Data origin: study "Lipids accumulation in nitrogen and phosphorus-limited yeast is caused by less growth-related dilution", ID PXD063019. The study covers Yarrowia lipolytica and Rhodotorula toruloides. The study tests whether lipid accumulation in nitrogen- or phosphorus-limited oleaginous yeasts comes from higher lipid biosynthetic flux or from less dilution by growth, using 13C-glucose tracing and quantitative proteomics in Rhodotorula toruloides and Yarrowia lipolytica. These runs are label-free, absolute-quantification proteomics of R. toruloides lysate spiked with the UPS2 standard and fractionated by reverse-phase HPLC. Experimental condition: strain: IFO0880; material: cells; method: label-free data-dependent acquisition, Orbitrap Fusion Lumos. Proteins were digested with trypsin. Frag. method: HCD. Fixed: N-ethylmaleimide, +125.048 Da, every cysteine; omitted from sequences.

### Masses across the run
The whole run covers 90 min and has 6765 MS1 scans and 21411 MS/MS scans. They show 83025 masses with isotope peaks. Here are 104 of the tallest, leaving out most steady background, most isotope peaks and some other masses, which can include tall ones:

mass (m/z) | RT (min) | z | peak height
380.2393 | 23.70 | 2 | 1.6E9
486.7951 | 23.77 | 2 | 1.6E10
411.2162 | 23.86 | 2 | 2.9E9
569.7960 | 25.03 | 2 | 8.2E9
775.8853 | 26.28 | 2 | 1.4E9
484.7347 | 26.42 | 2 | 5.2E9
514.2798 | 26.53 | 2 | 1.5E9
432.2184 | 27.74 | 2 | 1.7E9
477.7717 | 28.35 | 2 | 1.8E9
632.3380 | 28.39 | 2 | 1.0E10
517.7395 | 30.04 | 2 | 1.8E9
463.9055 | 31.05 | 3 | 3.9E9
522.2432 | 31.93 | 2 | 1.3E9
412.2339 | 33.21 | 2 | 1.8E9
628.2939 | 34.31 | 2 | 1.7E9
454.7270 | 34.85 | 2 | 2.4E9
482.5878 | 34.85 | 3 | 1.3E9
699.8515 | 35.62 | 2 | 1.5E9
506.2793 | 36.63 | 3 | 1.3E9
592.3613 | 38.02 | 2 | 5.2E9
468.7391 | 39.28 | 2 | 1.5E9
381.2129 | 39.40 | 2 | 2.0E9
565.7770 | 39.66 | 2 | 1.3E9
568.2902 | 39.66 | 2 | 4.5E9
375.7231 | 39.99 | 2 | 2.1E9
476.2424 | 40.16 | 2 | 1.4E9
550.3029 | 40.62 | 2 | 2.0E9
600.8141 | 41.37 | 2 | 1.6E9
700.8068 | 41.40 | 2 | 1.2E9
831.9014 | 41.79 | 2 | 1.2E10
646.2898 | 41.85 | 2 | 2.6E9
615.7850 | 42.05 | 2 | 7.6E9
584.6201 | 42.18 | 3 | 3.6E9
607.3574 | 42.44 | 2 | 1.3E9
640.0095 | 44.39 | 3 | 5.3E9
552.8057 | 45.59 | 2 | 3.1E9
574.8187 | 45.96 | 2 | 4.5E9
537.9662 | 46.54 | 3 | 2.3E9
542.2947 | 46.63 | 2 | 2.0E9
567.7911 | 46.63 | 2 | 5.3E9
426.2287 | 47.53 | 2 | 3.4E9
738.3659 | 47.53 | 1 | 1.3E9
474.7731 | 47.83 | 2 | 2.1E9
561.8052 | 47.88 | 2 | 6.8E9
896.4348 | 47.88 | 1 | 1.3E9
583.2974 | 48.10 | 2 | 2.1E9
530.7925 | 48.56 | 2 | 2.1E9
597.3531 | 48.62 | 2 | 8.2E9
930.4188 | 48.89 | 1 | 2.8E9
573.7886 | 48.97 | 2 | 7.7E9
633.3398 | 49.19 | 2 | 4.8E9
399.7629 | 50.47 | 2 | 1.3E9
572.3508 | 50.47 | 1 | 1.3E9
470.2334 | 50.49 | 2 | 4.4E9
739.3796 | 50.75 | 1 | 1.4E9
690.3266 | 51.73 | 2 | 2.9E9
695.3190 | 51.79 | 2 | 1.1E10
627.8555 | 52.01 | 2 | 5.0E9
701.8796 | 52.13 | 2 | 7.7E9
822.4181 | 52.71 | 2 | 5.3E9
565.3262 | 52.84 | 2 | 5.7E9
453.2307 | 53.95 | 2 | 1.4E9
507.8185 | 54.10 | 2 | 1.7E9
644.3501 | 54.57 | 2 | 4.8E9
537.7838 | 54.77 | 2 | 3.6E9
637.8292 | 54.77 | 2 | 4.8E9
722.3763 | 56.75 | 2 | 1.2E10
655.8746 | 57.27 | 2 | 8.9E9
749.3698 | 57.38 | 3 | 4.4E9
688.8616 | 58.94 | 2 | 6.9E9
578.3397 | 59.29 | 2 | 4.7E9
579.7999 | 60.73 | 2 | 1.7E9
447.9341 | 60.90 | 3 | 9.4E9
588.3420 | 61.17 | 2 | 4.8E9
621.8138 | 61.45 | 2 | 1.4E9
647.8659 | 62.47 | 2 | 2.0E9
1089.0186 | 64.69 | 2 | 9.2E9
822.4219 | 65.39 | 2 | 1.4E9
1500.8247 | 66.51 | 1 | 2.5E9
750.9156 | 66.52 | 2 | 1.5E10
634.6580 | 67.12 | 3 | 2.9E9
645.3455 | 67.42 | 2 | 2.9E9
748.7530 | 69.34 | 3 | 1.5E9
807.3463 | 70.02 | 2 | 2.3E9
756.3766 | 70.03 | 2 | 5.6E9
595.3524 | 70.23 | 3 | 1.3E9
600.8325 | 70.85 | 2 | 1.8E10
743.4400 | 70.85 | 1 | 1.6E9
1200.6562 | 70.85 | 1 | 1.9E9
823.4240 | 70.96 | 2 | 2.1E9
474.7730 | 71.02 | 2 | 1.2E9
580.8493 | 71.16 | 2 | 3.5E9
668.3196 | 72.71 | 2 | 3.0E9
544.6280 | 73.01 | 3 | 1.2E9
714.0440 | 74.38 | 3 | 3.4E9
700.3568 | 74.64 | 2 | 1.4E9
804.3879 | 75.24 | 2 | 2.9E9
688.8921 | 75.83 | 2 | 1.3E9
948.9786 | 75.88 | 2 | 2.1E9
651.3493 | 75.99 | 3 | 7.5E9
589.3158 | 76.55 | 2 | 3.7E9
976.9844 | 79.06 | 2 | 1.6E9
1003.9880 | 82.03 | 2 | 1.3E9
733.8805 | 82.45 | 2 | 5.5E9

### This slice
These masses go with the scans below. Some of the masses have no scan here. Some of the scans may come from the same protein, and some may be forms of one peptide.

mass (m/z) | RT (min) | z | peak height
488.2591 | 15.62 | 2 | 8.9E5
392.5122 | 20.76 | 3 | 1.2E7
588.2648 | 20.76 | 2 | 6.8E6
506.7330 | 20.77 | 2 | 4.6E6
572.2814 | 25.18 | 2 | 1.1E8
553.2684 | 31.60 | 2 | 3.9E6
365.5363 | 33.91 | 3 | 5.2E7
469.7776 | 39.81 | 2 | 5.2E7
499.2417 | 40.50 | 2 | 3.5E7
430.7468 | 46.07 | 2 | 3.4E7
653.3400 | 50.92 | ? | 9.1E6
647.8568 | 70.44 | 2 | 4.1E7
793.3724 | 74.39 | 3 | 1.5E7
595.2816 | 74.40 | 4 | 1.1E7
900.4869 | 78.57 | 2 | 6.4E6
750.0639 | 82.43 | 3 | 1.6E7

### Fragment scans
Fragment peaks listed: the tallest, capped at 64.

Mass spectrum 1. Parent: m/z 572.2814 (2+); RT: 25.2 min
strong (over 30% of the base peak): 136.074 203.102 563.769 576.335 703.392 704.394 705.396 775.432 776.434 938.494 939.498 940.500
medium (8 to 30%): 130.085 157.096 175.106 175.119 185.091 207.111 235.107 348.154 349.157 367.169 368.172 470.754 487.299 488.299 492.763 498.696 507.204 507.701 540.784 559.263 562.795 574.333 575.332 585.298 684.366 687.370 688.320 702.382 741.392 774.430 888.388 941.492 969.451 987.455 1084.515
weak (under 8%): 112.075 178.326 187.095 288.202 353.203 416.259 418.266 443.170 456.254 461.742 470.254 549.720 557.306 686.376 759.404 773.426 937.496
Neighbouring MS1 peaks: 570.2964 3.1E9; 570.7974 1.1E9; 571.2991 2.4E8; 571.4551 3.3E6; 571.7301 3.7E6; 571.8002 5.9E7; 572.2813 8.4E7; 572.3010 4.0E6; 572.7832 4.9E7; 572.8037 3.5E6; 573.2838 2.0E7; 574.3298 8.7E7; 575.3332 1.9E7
Suggested sequence: RVAEEVGCR - high, 95%
From: RNA helicase (FGENESH: predicted gene_10.263, A0A0K3CM74)
Peak annotations: {"y1": 175.119, "y3-NH3": 443.170, "b4": 456.254, "a5": 557.306, "y4": 559.263, "precursor-NH3++": 563.769, "b5": 585.298, "b6": 684.366, "y5": 688.320, "b7": 741.392, "y7": 888.388, "b8": 969.451, "y8": 987.455}

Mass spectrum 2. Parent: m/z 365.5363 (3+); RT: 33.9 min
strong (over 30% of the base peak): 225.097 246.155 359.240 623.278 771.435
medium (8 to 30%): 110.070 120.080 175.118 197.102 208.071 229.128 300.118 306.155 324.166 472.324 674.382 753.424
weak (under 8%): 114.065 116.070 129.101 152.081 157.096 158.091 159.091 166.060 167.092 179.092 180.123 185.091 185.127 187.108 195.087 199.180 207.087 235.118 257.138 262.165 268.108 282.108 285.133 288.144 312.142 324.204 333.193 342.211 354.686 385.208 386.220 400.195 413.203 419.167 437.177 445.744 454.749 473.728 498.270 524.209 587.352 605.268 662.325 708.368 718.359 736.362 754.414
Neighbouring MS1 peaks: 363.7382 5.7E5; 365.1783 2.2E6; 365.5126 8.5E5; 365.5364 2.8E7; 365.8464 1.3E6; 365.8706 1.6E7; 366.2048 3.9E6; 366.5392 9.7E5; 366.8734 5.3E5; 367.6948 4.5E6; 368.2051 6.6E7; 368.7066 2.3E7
Suggested sequence: VSHPSDLLAR - very high, 99%
From: RNA helicase (FGENESH: predicted gene_10.263, A0A0K3CM74)
Peak annotations: {"H immonium": 110.070, "int. PS-CO": 157.096, "y1-NH3": 158.091, "y1": 175.118, "y3++": 180.123, "int. PS": 185.091, "int. LA": 185.127, "b2": 187.108, "int. SH-CO": 197.102, "int. SH-H2O": 207.087, "int. SH": 225.097, "y2-NH3": 229.128, "int. HP": 235.118, "y2": 246.155, "int. PSD-H2O": 282.108, "int. PSD": 300.118, "b3-H2O": 306.155, "b6++": 312.142, "b3": 324.166, "y3-NH3": 342.211, "y3": 359.240, "y7++": 386.220, "int. PSDL": 413.203, "int. HPSD": 437.177, "y8-H2O++": 445.744, "y8++": 454.749, "y4": 472.324, "y9++": 498.270, "y5": 587.352, "b6-H2O": 605.268, "b6": 623.278, "y6": 674.382, "a7": 708.368, "b7-H2O": 718.359, "b7": 736.362, "y7-H2O": 753.424, "y7-NH3": 754.414, "y7": 771.435}

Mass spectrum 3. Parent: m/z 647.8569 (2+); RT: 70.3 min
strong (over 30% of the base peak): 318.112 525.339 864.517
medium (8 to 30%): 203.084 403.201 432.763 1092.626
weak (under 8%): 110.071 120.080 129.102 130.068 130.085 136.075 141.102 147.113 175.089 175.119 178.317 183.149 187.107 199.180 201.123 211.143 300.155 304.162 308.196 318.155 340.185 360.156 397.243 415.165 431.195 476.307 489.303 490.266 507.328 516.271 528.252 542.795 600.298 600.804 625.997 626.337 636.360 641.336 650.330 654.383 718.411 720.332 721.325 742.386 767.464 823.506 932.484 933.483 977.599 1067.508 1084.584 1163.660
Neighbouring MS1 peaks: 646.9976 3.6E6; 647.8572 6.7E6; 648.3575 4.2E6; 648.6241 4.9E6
Suggested sequence: MADLPIEPPLAK - very high, 99%
From: RNA helicase (FGENESH: predicted gene_10.263, A0A0K3CM74)
Peak annotations: {"y1-H2O": 129.102, "y1-NH3": 130.085, "y1": 147.113, "a2": 175.089, "int. LP-CO": 183.149, "y2-NH3": 201.123, "b2": 203.084, "int. LP": 211.143, "int. ADL": 300.155, "int. PPL": 308.196, "b3": 318.112, "int. PIE": 340.185, "a4": 403.201, "b4": 431.195, "y8++": 432.763, "y9++": 489.303, "y5": 525.339, "b5": 528.252, "b6": 641.336, "y6": 654.383, "y7": 767.464, "y8": 864.517, "y9": 977.599, "y10": 1092.626, "y11": 1163.660}

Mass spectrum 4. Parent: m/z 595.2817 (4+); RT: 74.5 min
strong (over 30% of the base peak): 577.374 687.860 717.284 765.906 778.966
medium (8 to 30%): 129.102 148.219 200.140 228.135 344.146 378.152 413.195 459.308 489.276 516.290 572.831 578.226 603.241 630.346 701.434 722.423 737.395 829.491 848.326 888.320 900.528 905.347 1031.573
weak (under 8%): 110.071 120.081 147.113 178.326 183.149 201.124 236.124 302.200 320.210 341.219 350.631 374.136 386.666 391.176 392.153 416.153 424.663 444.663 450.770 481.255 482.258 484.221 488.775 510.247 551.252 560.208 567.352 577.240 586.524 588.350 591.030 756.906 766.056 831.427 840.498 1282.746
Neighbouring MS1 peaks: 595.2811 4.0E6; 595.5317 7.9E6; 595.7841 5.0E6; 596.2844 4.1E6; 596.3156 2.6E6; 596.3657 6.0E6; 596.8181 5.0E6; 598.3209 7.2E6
Suggested sequence: SRDEDNMGVDDLMAQLEGVRK - very high, 99%
From: RNA helicase (FGENESH: predicted gene_10.263, A0A0K3CM74)
Peak annotations: {"y1-H2O": 129.102, "y1": 147.113, "int. DDL": 344.146, "b6-NH3++": 350.631, "b7-NH3++": 416.153, "b7++": 424.663, "b8-NH3++": 444.663, "y8++": 450.770, "y4": 459.308, "y9++": 516.290, "y10++": 572.831, "y5": 588.350, "precursor-NH3++++": 591.030, "b5": 603.241, "y11++": 630.346, "y12++": 687.860, "y6": 701.434, "b6": 717.284, "y13++": 737.395, "y14-H2O++": 756.906, "y14++": 765.906, "y7": 829.491, "y15++": 831.427, "b7": 848.326, "b8-NH3": 888.320, "y8": 900.528, "b8": 905.347, "y9": 1031.573}

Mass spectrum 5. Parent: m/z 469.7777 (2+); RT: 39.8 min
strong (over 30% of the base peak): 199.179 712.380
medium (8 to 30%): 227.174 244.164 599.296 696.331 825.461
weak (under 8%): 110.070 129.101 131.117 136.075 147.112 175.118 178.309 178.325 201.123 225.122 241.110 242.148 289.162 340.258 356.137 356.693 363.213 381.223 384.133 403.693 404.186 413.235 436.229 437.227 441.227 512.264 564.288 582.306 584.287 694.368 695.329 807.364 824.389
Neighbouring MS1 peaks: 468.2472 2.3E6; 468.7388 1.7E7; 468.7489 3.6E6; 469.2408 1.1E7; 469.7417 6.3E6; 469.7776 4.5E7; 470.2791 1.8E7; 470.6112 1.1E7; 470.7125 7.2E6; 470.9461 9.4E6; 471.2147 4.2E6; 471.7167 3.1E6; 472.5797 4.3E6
Suggested sequence: LILSMHPK - very high, 99%
From: RNA helicase (FGENESH: predicted gene_10.263, A0A0K3CM74)
Peak annotations: {"H immonium": 110.070, "y1-H2O": 129.101, "y1": 147.112, "a2": 199.179, "int. LS": 201.123, "b2": 227.174, "y2": 244.164, "b3": 340.258, "int. SMH": 356.137, "y6++": 356.693, "y3-H2O": 363.213, "y3": 381.223, "y7++": 413.235, "y4": 512.264, "y5": 599.296, "y6-H2O": 694.368, "y6": 712.380, "y7": 825.461}

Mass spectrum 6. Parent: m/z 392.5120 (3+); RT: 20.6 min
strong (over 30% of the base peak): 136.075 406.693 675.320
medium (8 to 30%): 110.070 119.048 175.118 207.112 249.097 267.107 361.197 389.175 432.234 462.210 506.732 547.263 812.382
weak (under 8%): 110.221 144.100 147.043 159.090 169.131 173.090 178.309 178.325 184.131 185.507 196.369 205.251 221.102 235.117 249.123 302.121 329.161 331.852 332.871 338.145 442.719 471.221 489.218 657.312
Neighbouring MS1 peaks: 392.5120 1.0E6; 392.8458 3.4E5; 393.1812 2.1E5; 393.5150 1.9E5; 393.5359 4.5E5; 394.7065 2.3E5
Suggested sequence: YAEHQDAWR - very high, 99%
From: RNA helicase (FGENESH: predicted gene_10.263, A0A0K3CM74)
Peak annotations: {"H immonium": 110.070, "Y immonium": 136.075, "W immonium": 159.090, "y1": 175.118, "a2": 207.112, "int. EH-H2O": 249.097, "int. EH": 267.107, "y5-H2O++": 329.161, "int. AEH": 338.145, "y2": 361.197, "y6++": 406.693, "y3": 432.234, "y7-H2O++": 462.210, "y8++": 506.732, "y4": 547.263, "y5-H2O": 657.312, "y5": 675.320, "y6": 812.382}

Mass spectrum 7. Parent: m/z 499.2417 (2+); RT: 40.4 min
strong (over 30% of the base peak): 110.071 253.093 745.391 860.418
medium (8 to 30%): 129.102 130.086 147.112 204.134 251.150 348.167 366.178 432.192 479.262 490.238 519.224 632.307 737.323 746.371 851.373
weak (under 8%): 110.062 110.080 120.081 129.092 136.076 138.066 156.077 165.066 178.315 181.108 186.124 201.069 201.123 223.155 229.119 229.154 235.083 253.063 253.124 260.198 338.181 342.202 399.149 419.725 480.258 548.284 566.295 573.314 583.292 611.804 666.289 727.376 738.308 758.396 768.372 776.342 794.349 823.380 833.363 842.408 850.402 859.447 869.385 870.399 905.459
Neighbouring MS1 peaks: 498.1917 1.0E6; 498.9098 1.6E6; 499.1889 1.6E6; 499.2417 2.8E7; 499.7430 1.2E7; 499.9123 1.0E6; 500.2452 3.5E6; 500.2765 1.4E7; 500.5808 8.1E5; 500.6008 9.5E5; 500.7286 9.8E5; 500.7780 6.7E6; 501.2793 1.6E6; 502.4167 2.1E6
Suggested sequence: HDILSCGK - very high, 99%
From: RNA helicase (FGENESH: predicted gene_10.263, A0A0K3CM74)
Peak annotations: {"H immonium": 110.071, "y1-H2O": 129.102, "y1-NH3": 130.086, "y1": 147.112, "y2-H2O": 186.124, "int. LS": 201.123, "y2": 204.134, "int. DI": 229.119, "b2-H2O": 235.083, "b2": 253.093, "a3": 338.181, "int. DIL": 342.202, "b3-H2O": 348.167, "b3": 366.178, "y3": 432.192, "b4": 479.262, "precursor-H2O++": 490.238, "y4": 519.224, "b5-H2O": 548.284, "b5": 566.295, "y5": 632.307, "y6-H2O": 727.376, "y6": 745.391, "b6-H2O": 776.342, "b6": 794.349, "a7": 823.380, "b7-H2O": 833.363, "y7-H2O": 842.408, "b7": 851.373, "y7": 860.418}

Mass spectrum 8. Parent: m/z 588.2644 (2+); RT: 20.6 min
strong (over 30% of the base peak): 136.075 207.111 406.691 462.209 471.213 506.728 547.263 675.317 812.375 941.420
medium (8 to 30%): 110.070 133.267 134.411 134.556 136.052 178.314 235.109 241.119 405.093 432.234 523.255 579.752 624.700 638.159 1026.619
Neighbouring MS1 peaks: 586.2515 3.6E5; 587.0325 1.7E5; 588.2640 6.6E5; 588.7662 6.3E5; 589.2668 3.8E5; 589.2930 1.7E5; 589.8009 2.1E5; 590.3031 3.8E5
The same neutral mass as scan 6, in a different charge state and at about the same time. Shared peaks include that scan's y3, y4, y5, y6, y6++ and y8++.
Suggested sequence: YAEHQDAWR - very high, 99%
From: RNA helicase (FGENESH: predicted gene_10.263, A0A0K3CM74)
Peak annotations: {"H immonium": 110.070, "Y immonium": 136.075, "a2": 207.111, "b2": 235.109, "y6++": 406.691, "y3": 432.234, "y7-H2O++": 462.209, "y7++": 471.213, "y8++": 506.728, "y4": 547.263, "precursor-NH3++": 579.752, "y5": 675.317, "y6": 812.375, "y7": 941.420}

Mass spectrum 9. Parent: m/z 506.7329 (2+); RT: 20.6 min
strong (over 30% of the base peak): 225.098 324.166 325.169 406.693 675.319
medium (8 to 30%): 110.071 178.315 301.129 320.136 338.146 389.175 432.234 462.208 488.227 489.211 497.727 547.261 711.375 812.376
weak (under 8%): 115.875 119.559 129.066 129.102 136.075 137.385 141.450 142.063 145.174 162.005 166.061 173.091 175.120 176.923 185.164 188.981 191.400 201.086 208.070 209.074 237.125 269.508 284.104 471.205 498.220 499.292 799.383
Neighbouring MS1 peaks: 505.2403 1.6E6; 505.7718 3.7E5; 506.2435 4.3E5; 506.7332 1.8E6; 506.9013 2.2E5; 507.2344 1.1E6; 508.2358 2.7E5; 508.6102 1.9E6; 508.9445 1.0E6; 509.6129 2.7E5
Compared with scan 6, the neutral mass is about 163.06 Da lighter. The two peak together, so the shorter may have broken off the longer in the ion source. Shared peaks include scan 6's y1, y3, y4, y5, y6 and y6++.
Suggested sequence: AEHQDAWR - very high, 98%
From: RNA helicase (FGENESH: predicted gene_10.263, A0A0K3CM74)
Peak annotations: {"H immonium": 110.071, "a2": 173.091, "y1": 175.120, "b2": 201.086, "b3-H2O": 320.136, "b3": 338.146, "y6++": 406.693, "y3": 432.234, "y7-H2O++": 462.208, "precursor-H2O++": 497.727, "precursor-NH3++": 498.220, "y4": 547.261, "y5": 675.319, "y6": 812.376}

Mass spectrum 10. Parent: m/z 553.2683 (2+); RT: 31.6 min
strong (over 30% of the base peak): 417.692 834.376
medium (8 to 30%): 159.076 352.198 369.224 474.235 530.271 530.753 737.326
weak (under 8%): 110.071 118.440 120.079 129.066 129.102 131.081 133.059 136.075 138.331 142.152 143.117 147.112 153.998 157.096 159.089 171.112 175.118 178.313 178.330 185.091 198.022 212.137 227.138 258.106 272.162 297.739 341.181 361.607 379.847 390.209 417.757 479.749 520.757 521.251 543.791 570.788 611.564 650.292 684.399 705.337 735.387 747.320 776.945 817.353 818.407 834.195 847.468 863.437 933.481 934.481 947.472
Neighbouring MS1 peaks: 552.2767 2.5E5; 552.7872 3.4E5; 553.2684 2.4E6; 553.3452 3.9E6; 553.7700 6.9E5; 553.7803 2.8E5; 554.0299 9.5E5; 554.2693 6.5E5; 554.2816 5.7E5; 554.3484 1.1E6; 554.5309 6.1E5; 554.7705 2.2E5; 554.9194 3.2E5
Suggested sequence: SALPSEMQSR - very high, 99%
From: RNA helicase (FGENESH: predicted gene_10.263, A0A0K3CM74)
Peak annotations: {"a2": 131.081, "int. PS-CO": 157.096, "b2": 159.076, "y1": 175.118, "int. PS": 185.091, "b3": 272.162, "y3": 390.209, "y7++": 417.692, "y8++": 474.235, "y4": 521.251, "y5": 650.292, "y6": 737.326, "y7-NH3": 817.353, "y7": 834.376, "y8": 947.472}

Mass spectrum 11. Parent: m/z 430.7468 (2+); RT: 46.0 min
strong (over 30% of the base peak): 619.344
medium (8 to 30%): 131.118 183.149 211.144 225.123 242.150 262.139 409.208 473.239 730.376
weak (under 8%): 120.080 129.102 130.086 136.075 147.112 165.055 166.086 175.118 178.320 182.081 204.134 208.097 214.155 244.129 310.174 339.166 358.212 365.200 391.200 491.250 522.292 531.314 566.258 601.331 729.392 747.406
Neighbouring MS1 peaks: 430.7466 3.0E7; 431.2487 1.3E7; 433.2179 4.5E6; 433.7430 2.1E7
Suggested sequence: IQPLFDK - very high, 99%
From: RNA helicase (FGENESH: predicted gene_10.263, A0A0K3CM74)
Peak annotations: {"F immonium": 120.080, "y1-H2O": 129.102, "y1-NH3": 130.086, "y1": 147.112, "int. PL-CO": 183.149, "int. PL": 211.144, "a2": 214.155, "b2-NH3": 225.123, "b2": 242.150, "y2-H2O": 244.129, "y2": 262.139, "y5++": 310.174, "int. PLF": 358.212, "y6-H2O++": 365.200, "y3-H2O": 391.200, "y3": 409.208, "int. PLFD": 473.239, "y4": 522.292, "y5-H2O": 601.331, "y5": 619.344, "y6-H2O": 729.392, "y6-NH3": 730.376, "y6": 747.406}

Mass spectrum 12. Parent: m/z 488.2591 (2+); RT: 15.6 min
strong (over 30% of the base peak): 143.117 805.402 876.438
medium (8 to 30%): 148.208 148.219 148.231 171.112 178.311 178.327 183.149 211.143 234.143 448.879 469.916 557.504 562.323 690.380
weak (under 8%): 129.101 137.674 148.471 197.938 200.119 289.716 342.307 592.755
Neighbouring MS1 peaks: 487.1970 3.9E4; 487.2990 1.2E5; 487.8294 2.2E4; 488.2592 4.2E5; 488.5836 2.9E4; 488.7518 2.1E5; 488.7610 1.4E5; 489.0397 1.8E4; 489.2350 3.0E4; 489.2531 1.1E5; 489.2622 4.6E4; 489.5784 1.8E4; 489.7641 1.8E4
Suggested sequence: VADQNTISK - high, 95%
From: RNA helicase (FGENESH: predicted gene_10.263, A0A0K3CM74)
Peak annotations: {"y1-H2O": 129.101, "a2": 143.117, "b2": 171.112, "y2": 234.143, "y5": 562.323, "y6": 690.380, "y7": 805.402, "y8": 876.438}

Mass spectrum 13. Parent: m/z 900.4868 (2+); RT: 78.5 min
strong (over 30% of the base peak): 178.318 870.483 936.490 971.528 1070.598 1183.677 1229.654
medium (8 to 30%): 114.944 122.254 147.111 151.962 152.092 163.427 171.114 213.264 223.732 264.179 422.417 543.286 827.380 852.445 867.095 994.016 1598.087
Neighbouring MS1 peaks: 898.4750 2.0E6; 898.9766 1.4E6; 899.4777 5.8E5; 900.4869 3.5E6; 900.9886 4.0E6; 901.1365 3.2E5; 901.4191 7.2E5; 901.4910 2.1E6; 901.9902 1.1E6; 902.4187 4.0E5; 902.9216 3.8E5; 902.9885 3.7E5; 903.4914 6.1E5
Suggested sequence: LGMDSLIVTPISQAQAR - high, 90%
From: RNA helicase (FGENESH: predicted gene_10.263, A0A0K3CM74)
Peak annotations: {"b2": 171.114, "y8": 870.483, "y9": 971.528, "y10": 1070.598, "y11": 1183.677}

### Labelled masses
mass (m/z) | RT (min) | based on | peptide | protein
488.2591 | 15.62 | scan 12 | VADQNTISK | RNA helicase (A0A0K3CM74)
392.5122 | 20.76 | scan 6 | YAEHQDAWR | RNA helicase (A0A0K3CM74)
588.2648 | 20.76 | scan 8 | YAEHQDAWR | RNA helicase (A0A0K3CM74)
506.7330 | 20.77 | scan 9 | AEHQDAWR | RNA helicase (A0A0K3CM74)
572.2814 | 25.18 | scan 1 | RVAEEVGCR | RNA helicase (A0A0K3CM74)
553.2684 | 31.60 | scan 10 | SALPSEMQSR | RNA helicase (A0A0K3CM74)
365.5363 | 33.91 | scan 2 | VSHPSDLLAR | RNA helicase (A0A0K3CM74)
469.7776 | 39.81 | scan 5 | LILSMHPK | RNA helicase (A0A0K3CM74)
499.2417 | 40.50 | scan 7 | HDILSCGK | RNA helicase (A0A0K3CM74)
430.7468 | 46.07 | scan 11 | IQPLFDK | RNA helicase (A0A0K3CM74)
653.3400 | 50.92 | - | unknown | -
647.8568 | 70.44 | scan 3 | MADLPIEPPLAK | RNA helicase (A0A0K3CM74)
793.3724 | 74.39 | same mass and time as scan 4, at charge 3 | SRDEDNMGVDDLMAQLEGVRK | RNA helicase (A0A0K3CM74)
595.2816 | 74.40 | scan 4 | SRDEDNMGVDDLMAQLEGVRK | RNA helicase (A0A0K3CM74)
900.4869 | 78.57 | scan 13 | LGMDSLIVTPISQAQAR | RNA helicase (A0A0K3CM74)
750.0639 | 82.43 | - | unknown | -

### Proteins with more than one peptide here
- Scans 1, 2, 3, 4, 5, 6, 7, 8, 9, 10, 11, 12 and 13: 12 peptides of RNA helicase (FGENESH: predicted gene_10.263, A0A0K3CM74). These scans cover residues 71-78, 158-178, 301-310, 633-641, 818-827, 873-889, 984-995, 1096-1103, 1188-1196, 1203-1209 and 1250-1258 of its 1272 residues.